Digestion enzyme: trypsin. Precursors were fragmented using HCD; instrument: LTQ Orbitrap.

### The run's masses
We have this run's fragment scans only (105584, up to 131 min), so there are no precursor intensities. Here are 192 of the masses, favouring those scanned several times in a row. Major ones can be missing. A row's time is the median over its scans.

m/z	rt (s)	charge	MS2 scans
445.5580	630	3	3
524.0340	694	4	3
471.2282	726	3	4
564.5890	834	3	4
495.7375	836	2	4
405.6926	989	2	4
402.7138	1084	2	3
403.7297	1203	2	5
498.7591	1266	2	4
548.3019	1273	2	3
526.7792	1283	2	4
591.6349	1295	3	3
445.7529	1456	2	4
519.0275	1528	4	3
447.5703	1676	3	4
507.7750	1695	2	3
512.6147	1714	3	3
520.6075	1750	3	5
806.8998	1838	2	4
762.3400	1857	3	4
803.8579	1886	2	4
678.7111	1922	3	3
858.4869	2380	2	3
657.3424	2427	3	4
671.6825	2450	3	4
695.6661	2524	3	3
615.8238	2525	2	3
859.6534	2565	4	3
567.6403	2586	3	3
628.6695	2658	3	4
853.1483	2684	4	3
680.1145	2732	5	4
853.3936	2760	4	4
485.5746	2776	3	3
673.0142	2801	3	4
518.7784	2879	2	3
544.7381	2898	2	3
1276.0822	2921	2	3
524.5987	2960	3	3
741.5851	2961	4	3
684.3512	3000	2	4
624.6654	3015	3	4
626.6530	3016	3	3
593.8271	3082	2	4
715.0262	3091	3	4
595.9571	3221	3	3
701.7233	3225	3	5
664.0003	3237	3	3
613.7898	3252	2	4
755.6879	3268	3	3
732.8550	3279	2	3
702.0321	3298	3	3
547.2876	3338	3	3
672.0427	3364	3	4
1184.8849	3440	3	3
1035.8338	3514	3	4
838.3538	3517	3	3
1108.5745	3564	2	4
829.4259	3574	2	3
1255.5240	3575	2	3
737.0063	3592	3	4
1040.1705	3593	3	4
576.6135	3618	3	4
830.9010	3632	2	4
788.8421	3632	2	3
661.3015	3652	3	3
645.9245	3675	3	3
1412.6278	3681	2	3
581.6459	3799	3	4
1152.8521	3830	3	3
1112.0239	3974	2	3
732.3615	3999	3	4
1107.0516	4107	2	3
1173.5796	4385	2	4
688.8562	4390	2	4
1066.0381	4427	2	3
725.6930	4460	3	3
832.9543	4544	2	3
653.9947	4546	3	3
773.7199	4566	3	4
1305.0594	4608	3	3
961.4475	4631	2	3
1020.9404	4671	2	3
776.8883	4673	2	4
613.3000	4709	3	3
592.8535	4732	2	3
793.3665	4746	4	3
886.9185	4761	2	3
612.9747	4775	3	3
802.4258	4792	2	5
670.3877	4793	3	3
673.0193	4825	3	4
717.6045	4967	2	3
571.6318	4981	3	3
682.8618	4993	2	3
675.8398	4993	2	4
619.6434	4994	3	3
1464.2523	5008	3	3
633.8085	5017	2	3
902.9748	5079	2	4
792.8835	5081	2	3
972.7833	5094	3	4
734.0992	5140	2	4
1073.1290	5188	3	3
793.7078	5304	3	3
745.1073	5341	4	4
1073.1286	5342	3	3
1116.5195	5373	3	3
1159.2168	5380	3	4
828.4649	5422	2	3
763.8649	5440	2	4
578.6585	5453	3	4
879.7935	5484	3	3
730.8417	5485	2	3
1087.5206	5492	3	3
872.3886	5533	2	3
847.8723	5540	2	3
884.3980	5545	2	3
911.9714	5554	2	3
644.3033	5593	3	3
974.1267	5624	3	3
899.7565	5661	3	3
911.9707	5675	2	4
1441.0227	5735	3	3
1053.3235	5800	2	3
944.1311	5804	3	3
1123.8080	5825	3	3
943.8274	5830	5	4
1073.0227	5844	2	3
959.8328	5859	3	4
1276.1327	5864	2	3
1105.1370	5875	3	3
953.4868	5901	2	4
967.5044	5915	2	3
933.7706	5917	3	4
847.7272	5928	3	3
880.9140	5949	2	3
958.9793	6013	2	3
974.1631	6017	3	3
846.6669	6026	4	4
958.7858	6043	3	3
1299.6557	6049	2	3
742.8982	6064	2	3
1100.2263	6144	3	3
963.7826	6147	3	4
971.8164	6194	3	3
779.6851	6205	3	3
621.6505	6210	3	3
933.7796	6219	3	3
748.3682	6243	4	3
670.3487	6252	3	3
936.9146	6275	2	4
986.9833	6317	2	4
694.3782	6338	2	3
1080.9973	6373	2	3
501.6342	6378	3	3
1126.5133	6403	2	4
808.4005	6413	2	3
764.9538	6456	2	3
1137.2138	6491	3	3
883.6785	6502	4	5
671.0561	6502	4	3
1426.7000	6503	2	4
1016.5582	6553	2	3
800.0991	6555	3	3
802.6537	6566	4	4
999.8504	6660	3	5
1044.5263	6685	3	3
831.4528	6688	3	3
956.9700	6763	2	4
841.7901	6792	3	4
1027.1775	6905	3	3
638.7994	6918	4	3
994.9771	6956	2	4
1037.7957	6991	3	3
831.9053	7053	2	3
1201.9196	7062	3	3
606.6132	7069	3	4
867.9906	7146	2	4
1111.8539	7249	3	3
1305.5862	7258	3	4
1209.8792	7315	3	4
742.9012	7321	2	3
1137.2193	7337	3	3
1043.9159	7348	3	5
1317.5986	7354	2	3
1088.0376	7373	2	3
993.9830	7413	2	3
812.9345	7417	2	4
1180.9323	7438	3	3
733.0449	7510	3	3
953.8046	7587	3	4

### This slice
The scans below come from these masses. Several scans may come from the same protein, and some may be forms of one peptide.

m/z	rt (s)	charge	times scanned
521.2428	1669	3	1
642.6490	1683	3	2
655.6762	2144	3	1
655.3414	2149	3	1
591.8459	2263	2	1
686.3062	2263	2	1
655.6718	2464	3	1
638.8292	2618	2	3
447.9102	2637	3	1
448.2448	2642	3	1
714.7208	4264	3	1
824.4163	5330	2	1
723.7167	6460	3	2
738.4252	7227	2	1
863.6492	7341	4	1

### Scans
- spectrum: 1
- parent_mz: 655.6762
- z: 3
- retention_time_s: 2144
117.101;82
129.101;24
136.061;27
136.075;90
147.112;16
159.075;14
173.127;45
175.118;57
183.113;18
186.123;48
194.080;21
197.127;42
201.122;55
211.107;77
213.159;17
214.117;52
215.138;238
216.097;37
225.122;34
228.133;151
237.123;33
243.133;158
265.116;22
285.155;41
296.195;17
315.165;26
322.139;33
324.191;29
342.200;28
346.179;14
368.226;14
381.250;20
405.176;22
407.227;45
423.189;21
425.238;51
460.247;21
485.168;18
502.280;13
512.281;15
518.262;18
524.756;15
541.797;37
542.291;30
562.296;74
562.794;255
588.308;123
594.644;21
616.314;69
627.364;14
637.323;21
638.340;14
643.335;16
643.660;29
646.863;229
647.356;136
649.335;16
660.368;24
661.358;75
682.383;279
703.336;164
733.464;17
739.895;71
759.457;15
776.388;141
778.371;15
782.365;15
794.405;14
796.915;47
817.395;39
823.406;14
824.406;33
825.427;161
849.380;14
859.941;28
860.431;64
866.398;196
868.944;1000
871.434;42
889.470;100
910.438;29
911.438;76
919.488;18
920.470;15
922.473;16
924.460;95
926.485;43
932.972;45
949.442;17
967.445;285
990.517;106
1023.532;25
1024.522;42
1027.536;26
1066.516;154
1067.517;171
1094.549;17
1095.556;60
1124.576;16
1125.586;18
Fragment assignments: y1 175.12, b2-NH3 211.11, b2 228.13, b3 315.17, y3-NH3 368.23, y9++ 541.80, y11++ 646.86, parent-H2O+++ 649.34, y12++ 682.38, y13++ 739.90, y14++ 796.92, y15++ 825.43, y16-H2O++ 859.94, y16-NH3++ 860.43, y16++ 868.94, y17-NH3++ 924.46, y8 926.49, y17++ 932.97
Proposed sequence: VQSGNDAPIRPGNC(cam)LPLR picked at isotope +1 (99%)

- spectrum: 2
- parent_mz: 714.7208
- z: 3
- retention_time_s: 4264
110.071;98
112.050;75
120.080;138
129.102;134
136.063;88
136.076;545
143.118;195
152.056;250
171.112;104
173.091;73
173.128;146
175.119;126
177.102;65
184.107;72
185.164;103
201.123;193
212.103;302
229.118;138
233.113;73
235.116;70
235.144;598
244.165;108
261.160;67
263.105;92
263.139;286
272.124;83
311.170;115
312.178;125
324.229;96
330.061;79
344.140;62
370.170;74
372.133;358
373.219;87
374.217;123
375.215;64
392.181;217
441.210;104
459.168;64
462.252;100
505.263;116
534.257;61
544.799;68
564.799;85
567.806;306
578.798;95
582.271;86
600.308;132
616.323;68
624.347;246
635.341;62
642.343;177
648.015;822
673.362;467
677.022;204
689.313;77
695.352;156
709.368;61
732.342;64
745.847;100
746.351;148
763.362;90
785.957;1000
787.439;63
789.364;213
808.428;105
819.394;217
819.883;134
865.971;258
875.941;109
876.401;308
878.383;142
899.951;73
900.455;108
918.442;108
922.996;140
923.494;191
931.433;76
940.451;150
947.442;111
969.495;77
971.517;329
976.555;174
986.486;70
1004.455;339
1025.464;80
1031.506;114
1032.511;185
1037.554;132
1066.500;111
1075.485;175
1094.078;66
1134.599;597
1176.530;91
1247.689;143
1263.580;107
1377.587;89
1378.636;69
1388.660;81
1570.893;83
Fragment assignments: Imm-H 110.07, a2 173.13, y1 175.12, b2 201.12, PLI internal 324.23, PNC(cam) internal 372.13, y3 374.22, SPNC(cam) internal 459.17, y8++ 462.25, y10++ 567.81, PNC(cam)PL internal 582.27, y11++ 624.35, y17+++ 648.02, y6 673.36, y18+++ 677.02, PNC(cam)PLI internal 695.35, y14++ 785.96, y15++ 865.97, y16++ 923.00, y8 923.49, y17++ 971.52, y9 1037.55, y10 1134.60, y11 1247.69, y14 1570.89
Proposed sequence: ISPNC(cam)PLILPNHIALDQAR (99%)
Likely also present: YVELFLNSTAGASGGAYEHR/3 at m/z 714.68, with b2 263.14, y2 312.18, b3 392.18, b4 505.26, y6 732.34, y7 789.36, y10 1004.46, y11 1075.49, y12 1176.53

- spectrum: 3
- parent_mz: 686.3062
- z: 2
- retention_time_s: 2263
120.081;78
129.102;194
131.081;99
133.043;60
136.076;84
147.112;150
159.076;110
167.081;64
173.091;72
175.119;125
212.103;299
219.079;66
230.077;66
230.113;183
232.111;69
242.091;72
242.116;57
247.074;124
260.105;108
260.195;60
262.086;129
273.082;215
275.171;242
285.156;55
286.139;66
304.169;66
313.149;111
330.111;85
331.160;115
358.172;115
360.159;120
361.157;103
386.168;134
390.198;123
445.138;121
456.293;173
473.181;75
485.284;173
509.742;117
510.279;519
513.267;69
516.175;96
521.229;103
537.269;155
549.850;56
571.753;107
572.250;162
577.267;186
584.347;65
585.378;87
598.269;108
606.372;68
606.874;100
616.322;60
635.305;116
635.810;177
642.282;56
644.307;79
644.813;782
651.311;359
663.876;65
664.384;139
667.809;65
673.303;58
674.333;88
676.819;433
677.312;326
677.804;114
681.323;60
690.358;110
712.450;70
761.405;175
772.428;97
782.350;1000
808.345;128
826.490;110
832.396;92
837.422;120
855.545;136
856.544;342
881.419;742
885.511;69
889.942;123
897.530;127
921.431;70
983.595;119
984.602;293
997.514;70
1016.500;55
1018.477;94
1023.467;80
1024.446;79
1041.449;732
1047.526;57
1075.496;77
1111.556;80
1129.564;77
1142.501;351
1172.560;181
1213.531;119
Fragment assignments: Imm-F 120.08, y1-H2O 129.10, a2 131.08, Imm-C(cam) 133.04, y1 147.11, b2 159.08, b3-H2O 212.10, b3 230.11, y3 275.17, b4-H2O 313.15, b4 331.16, TC(cam)V internal 361.16, y4 390.20, b5-H2O 473.18, y9++ 521.23, y5 537.27, y10++ 571.75, b6-H2O 572.25, y11-H2O++ 598.27, y6 651.31, y7 782.35, y8 881.42, y9 1041.45, y10 1142.50, y11 1213.53
Proposed sequence: ASATC(cam)VMNFDGAK (99%)

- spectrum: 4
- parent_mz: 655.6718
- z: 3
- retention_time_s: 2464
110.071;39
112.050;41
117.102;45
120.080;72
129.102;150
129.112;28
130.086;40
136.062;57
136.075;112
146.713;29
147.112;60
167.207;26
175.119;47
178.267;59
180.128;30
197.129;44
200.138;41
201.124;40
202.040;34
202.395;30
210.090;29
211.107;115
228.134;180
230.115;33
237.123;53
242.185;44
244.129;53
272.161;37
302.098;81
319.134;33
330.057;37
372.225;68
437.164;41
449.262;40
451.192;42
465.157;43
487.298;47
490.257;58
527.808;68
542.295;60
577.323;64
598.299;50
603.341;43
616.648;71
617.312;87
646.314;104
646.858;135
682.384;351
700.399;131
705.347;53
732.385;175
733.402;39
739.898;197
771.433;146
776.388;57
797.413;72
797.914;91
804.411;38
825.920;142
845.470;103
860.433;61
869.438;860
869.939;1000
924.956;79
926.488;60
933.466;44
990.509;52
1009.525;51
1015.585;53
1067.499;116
Fragment assignments: Imm-R 129.11, y1 175.12, a2 200.14, b2-NH3 211.11, b2 228.13, N(deam)DA internal 302.10, y12++ 682.38, y13++ 739.90, y14++ 797.41, y14++ iso1 797.91, y15++ 825.92, y16-H2O++ 860.43, y16++ 869.44, y16++ iso1 869.94, y17-NH3++ 924.96, y8 926.49, y17++ 933.47
Proposed sequence: VQSGN(deam)DAPIRPGNC(cam)LPLR (99%)

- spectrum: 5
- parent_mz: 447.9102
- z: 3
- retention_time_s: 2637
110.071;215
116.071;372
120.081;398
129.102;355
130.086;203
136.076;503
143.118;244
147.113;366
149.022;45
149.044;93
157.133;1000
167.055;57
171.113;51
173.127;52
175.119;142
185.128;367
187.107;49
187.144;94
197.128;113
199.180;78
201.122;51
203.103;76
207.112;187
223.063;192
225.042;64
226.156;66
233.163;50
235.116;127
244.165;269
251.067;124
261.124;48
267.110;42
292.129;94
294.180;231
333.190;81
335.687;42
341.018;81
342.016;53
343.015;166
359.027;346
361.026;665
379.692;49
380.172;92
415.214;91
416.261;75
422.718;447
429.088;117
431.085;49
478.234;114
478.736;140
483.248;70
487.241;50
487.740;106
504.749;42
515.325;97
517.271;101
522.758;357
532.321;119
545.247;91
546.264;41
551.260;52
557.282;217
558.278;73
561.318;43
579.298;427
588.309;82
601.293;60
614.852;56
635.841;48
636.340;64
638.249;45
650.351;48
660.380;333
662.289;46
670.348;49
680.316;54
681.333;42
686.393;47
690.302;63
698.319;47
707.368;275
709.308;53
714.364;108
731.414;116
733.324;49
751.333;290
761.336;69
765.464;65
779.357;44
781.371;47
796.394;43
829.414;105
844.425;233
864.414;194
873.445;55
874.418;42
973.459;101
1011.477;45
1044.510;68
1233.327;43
Fragment assignments: Imm-H 110.07, Imm-F 120.08, y1-H2O 129.10, y1-NH3 130.09, y1 147.11, a2 157.13, b2 185.13, y2 294.18, y7++ 422.72, y8-H2O++ 478.23, y8++ 487.24, y9++ 522.76, y10++ 579.30, y11++ 635.84, y11++ iso1 636.34, y5 650.35, y6 707.37, y7 844.43, y9 1044.51
Proposed sequence: ALLAEHGNELFK (99%)

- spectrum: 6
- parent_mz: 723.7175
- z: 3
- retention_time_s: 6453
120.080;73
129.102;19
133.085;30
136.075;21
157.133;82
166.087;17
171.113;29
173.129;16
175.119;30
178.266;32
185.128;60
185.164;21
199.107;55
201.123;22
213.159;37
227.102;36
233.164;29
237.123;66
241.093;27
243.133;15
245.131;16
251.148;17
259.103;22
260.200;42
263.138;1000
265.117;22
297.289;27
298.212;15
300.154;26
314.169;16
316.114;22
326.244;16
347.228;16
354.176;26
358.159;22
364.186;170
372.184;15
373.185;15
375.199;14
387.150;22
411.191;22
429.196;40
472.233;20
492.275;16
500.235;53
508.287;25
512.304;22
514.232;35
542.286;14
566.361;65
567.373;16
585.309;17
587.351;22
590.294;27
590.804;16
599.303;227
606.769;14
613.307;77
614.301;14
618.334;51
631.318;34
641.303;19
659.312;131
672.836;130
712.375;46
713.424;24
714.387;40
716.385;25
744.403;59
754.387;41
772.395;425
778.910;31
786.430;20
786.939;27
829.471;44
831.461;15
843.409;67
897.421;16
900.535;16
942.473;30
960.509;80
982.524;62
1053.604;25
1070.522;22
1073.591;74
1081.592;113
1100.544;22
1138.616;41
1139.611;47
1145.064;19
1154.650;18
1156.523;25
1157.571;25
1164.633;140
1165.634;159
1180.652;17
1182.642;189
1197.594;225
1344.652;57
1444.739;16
Fragment assignments: Imm-F 120.08, a2 157.13, y1 175.12, b2 185.13, AIL internal 298.21, DAI internal 300.15, b3 314.17, EDA internal 316.11, ILV internal 326.24, LED internal 358.16, b4-H2O 411.19, b4 429.20, b5 500.24, y4 514.23, y11-H2O++ 590.29, y11++ 599.30, b6 613.31, y12++ 672.84, y6 712.38, y14++ 778.91, y7 843.41, y8 942.47, y10 1100.54, y11 1197.59, y12 1344.65
Proposed sequence: ALEDAILVFPGTVMVVSHDR (99%)

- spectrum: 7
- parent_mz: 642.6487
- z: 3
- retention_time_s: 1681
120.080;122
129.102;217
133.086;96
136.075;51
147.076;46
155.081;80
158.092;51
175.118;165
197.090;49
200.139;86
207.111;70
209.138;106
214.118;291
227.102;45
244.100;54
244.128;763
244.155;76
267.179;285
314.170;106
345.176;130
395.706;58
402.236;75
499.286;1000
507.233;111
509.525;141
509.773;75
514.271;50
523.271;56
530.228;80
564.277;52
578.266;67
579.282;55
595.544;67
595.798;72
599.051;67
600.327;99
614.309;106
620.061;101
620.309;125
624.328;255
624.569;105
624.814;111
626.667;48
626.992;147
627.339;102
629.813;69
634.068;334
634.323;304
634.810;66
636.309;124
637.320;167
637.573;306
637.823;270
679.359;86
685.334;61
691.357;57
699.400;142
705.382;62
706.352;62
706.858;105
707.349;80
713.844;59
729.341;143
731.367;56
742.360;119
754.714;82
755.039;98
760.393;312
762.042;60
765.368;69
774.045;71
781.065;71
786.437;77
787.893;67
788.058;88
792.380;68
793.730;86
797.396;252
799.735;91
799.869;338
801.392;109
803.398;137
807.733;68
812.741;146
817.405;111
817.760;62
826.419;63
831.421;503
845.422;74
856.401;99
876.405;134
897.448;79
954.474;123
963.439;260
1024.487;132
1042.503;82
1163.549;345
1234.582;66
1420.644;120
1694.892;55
Fragment assignments: y1-NH3 158.09, y1 175.12, b2-NH3 197.09, b2 214.12, parent-H2O+++ 636.31, y14++ 685.33, y15++ 713.84, y16++ 742.36, y8 760.39, y17++ 799.87, y9 897.45, y10 954.47
Proposed sequence: VNIN(deam)GGAC(cam)ALGHPLGSSGSR picked at isotope +1 (90%)

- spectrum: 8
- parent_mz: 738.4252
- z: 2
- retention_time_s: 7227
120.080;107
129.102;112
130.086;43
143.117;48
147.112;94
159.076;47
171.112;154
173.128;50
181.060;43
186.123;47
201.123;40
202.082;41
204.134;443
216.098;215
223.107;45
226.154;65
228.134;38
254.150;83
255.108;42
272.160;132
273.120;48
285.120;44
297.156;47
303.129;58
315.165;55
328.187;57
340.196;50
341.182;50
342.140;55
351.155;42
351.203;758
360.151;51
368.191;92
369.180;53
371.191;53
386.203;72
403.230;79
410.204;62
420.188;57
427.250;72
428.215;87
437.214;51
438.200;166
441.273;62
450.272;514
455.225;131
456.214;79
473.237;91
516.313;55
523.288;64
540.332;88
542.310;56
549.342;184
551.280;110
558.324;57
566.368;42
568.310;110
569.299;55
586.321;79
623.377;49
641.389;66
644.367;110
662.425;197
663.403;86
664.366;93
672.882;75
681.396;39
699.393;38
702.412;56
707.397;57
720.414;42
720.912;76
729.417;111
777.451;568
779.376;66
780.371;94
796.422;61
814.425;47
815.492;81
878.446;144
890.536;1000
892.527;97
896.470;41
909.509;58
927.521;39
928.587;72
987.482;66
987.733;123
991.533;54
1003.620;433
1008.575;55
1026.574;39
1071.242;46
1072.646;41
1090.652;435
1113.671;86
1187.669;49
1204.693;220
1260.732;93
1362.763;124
Fragment assignments: Imm-F 120.08, y1-H2O 129.10, y1-NH3 130.09, a2 143.12, y1 147.11, GT internal 159.08, b2 171.11, SL-CO internal 173.13, y2-H2O 186.12, SL internal 201.12, NS internal 202.08, y2 204.13, TN internal 216.10, b3-H2O 254.15, GTN-H2O internal 255.11, b3 272.16, GTN internal 273.12, TNS-H2O internal 285.12, NSL-H2O internal 297.16, TNS internal 303.13, NSL internal 315.17, DLV internal 328.19, y3 351.20, GTNS internal 360.15, b4-H2O 368.19, b4-NH3 369.18, b4 386.20, LDLV internal 441.27, y4 450.27, b5-H2O 455.23, b5-NH3 456.21, b5 473.24, y5 549.34, a6 558.32, b6-H2O 568.31, b6-NH3 569.30, b6 586.32, y12-H2O++ 644.37, y6 662.43, y13-H2O++ 672.88, b7-H2O 681.40, b7 699.39, parent-H2O++ 729.42, y7 777.45, b8-H2O 796.42, b8 814.43, y8 890.54, b9-H2O 909.51, b9 927.52, y9 1003.62, b10-H2O 1008.58, b10 1026.57, y10-H2O 1072.65, y10 1090.65, y11-NH3 1187.67, y11 1204.69, y13 1362.76
Proposed sequence: LGTNSLLDLVVFGK (99%)

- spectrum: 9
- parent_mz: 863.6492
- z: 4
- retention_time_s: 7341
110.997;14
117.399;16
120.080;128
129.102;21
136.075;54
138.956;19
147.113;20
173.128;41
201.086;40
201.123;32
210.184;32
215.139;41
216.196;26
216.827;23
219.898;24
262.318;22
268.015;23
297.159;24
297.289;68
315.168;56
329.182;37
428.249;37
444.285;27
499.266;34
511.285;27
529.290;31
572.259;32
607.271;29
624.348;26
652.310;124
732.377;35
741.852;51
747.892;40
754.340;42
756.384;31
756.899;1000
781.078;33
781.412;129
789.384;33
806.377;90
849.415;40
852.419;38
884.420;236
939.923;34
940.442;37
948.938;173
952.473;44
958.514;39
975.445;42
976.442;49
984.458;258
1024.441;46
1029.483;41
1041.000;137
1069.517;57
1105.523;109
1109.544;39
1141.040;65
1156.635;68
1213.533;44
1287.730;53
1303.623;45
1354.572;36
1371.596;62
Fragment assignments: Imm-F 120.08, y1-H2O 129.10, Imm-Y 136.08, y1 147.11, a2 173.13, AE internal 201.09, b2 201.12, LT internal 215.14, b3-H2O 297.16, b3 315.17, TNL internal 329.18, b4 428.25, y4 499.27, b5-H2O 511.29, b5 529.29, y10++ 607.27, y13++ 741.85, b7-H2O 789.38, y14++ 806.38, y16-CH4SO++ 852.42, y16++ 884.42, y17++ 948.94, y18-H2O++ 975.45, y18++ 984.46, b9 1024.44, y19++ 1041.00, y20++ 1105.52, y21++ 1141.04, y10 1213.53, b12-NH3 1354.57, b12 1371.60
Proposed sequence: VTNLTDYGC(cam)FAEIAEGVEGLVHVSEM(ox)DHTNK (99%)

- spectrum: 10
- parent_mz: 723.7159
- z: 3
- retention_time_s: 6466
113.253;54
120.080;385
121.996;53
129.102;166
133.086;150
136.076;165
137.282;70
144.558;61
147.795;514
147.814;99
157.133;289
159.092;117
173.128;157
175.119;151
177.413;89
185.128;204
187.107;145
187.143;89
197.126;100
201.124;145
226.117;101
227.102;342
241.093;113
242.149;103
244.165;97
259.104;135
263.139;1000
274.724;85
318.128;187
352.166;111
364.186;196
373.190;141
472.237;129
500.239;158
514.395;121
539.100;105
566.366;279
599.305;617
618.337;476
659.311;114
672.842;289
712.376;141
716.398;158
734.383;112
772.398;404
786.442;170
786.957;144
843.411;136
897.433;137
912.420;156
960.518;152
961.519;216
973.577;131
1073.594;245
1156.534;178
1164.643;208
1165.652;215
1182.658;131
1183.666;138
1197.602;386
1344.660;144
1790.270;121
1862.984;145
The same precursor as scan 6 and at about the same time. Shared peaks include scan 6's b5, y1, y6, y7, y11, y11++, y12 and y12++.
Fragment assignments: Imm-F 120.08, a2 157.13, y1 175.12, b2 185.13, a5 472.24, b5 500.24, y11++ 599.31, y12++ 672.84, y6 712.38, y7 843.41, y11 1197.60, y12 1344.66
Proposed sequence: ALEDAILVFPGTVMVVSHDR (90%)

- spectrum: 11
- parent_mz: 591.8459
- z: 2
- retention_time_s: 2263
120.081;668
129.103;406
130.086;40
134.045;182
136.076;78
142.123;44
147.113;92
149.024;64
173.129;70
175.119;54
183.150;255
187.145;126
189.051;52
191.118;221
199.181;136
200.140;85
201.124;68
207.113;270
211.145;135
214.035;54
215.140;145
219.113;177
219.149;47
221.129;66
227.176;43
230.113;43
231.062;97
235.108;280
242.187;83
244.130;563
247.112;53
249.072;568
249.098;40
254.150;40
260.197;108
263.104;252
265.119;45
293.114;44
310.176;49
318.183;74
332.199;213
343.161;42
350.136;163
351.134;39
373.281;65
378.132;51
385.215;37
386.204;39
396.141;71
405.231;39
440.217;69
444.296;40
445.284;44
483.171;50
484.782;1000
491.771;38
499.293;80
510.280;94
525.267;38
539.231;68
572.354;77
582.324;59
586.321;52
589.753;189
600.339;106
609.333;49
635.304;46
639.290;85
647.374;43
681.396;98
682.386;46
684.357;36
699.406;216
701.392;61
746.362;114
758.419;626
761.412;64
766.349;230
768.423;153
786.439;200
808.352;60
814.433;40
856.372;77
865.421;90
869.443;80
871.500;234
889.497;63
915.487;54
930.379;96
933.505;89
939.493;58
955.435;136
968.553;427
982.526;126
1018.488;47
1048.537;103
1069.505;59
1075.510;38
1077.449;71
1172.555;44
Fragment assignments: y1 175.12, a2 187.15, b2 215.14, y4 444.30, y9++ 484.78, PLGEQ internal 525.27, y5 572.35, y6 701.39, y7 758.42, y8 871.50, y9 968.55
Proposed sequence: LTPLGEQVVAR (99%)

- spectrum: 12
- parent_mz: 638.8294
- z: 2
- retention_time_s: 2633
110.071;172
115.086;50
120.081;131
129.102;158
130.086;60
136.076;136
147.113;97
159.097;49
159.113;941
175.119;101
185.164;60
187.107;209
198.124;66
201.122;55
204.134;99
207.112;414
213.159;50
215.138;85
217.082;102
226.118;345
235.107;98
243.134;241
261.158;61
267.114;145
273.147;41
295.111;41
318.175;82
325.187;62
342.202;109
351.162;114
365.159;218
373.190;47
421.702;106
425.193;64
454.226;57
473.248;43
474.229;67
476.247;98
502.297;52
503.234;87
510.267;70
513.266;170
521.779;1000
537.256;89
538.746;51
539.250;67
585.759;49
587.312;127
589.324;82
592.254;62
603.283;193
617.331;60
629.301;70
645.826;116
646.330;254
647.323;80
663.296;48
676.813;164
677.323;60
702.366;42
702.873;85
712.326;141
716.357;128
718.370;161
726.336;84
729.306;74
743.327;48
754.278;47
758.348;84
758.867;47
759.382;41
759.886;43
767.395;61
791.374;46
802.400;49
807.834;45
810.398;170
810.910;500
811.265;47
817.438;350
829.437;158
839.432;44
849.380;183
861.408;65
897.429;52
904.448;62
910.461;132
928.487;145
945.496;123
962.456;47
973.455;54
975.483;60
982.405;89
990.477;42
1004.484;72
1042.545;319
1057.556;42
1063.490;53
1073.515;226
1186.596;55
Fragment assignments: Imm-F 120.08, y1-H2O 129.10, y1-NH3 130.09, y1 147.11, a2 207.11, b2 235.11, y2 261.16, PQV internal 325.19, VEL internal 342.20, PQVE internal 454.23, y8++ 473.25, y4 476.25, y9-NH3++ 513.27, y9++ 521.78, y5 589.32, y6 718.37, y7 817.44, y8 945.50, y9 1042.55
Proposed sequence: SFPQVELNTNK (99%)
Likely also present: HEMPPHIYAITDTAYR/3 at m/z 638.98, with y1 175.12, y4 510.27, b5 592.25, y6 726.34, b6 729.31, y8 910.46, y9 1073.52

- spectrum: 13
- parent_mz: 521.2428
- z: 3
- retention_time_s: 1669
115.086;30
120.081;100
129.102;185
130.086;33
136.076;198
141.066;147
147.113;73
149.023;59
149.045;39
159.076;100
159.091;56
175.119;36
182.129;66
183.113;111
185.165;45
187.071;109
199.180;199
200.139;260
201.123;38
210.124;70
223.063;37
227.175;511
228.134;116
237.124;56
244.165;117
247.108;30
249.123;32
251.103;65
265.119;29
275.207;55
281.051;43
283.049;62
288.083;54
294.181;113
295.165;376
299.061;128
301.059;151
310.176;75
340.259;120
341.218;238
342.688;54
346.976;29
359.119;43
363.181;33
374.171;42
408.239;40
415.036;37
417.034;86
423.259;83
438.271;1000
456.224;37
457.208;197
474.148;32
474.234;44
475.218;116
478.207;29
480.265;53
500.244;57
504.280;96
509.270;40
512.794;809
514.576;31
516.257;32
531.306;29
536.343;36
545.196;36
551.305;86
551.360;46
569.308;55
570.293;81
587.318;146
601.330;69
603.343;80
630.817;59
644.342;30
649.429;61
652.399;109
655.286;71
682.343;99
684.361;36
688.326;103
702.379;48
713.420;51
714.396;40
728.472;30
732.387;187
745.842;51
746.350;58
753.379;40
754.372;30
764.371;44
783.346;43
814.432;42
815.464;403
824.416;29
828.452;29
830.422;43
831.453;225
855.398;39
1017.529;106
Fragment assignments: y1-H2O 129.10, y1-NH3 130.09, y1 147.11, a2 159.08, Imm-W 159.09, b2 187.07, y2 275.21, b4 359.12, b5 474.15, y4 504.28, y8++ 509.27, y5 603.34, y11++ 630.82, y12++ 688.33, y6 732.39, y13++ 745.84, y13++ iso1 746.35, y7-NH3 814.43, y7 831.45, y8 1017.53
Proposed sequence: ADN(deam)GDAWVEVNDKK (90%)

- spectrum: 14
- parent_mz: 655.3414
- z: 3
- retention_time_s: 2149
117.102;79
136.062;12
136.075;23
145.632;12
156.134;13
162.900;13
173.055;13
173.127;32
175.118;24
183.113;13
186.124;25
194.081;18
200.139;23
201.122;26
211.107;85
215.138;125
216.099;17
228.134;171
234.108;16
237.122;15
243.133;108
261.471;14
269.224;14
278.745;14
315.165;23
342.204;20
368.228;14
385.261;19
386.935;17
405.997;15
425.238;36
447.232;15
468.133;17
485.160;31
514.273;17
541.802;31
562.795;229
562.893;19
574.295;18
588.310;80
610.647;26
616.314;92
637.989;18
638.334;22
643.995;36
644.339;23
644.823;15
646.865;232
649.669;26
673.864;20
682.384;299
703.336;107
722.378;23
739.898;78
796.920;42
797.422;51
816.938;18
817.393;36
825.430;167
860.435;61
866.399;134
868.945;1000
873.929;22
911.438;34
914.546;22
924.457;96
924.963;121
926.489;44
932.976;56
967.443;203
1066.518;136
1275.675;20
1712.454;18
Relative to scan 4, this peptide measures about 0.99 Da lighter. Recurring here: that scan's b2, y1, y8, y12++ and y13++. Moved by the same mass, divided by the ion's charge: that scan's y14++ to 796.92, y15++ to 825.43, y16++ to 868.95, y17++ to 932.98.
Fragment assignments: y1 175.12, a2 200.14, b2-NH3 211.11, QS internal 216.10, b2 228.13, b3 315.17, y3-NH3 368.23, y9++ 541.80, b13-H2O++ 644.82, y11++ 646.87, parent-NH3+++ 649.67, y12-NH3++ 673.86, y12++ 682.38, y13++ 739.90, y14++ 796.92, y14++ iso1 797.42, y15++ 825.43, y16-NH3++ 860.44, y16++ 868.95, y17-NH3++ 924.46, y17-NH3++ iso1 924.96, y8 926.49, y17++ 932.98
Proposed sequence: VQSGNDAPIRPGNC(cam)LPLR (99%)

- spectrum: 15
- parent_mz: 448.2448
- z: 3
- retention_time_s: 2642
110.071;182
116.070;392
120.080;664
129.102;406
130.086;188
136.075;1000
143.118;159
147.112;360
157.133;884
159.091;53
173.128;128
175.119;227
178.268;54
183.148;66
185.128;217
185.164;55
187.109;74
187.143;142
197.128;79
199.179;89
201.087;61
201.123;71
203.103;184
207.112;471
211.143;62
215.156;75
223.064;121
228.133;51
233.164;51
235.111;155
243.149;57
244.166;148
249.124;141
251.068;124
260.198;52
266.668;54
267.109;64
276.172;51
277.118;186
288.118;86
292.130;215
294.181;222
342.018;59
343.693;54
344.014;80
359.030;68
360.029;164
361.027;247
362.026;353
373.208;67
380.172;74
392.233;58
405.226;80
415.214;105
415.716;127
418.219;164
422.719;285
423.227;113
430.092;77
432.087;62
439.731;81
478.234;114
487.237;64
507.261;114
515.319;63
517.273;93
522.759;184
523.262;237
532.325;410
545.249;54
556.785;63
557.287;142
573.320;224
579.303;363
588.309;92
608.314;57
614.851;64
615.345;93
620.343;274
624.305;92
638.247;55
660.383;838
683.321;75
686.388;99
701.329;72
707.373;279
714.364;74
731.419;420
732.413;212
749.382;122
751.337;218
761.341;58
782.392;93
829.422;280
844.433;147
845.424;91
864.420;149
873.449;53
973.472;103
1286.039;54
Fragment assignments: Imm-H 110.07, Imm-F 120.08, y1-H2O 129.10, y1-NH3 130.09, y1 147.11, a2 157.13, b2 185.13, y2-H2O 276.17, y2 294.18, y7++ 422.72, y8-H2O++ 478.23, y8++ 487.24, y9++ 522.76, y9++ iso1 523.26, y10++ 579.30, y6 707.37, y7 844.43, y8 973.47
Proposed sequence: ALLAEHGNELFK picked at isotope +1 (99%)

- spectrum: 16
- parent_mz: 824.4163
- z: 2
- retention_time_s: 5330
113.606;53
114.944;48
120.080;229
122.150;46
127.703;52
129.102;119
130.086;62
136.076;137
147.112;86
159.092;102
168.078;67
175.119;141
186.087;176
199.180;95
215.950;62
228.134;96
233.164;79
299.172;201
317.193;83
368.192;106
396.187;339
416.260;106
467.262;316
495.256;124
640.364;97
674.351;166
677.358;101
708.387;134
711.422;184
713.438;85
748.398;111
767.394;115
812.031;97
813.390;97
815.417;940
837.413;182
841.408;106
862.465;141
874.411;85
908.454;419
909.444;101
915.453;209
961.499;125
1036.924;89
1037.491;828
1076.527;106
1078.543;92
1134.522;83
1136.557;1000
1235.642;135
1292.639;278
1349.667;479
Fragment assignments: Imm-Y 136.08, b2-H2O 168.08, y1 175.12, b2 186.09, GLG internal 228.13, b3 299.17, y3 317.19, b5-NH3 396.19, y4 416.26, b6-NH3 495.26, y6 674.35, parent-H2O++ 815.42, y7 837.41, y8 908.45, y9 1037.49, y10 1136.56, y11 1235.64, y12 1292.64, y13 1349.67
Proposed sequence: QGLGGVVEAYEEVAAR (90%)

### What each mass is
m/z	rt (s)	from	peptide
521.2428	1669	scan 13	ADN(deam)GDAWVEVNDKK
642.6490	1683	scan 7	VNIN(deam)GGAC(cam)ALGHPLGSSGSR picked at isotope +1
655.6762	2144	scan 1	VQSGNDAPIRPGNC(cam)LPLR picked at isotope +1
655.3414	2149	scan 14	VQSGNDAPIRPGNC(cam)LPLR
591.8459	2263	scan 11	LTPLGEQVVAR
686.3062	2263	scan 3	ASATC(cam)VMNFDGAK
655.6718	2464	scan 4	VQSGN(deam)DAPIRPGNC(cam)LPLR
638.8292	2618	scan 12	SFPQVELNTNK
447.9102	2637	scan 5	ALLAEHGNELFK
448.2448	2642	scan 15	ALLAEHGNELFK picked at isotope +1
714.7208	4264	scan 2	ISPNC(cam)PLILPNHIALDQAR
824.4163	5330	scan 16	QGLGGVVEAYEEVAAR
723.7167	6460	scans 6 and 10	ALEDAILVFPGTVMVVSHDR
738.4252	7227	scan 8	LGTNSLLDLVVFGK
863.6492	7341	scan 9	VTNLTDYGC(cam)FAEIAEGVEGLVHVSEM(ox)DHTNK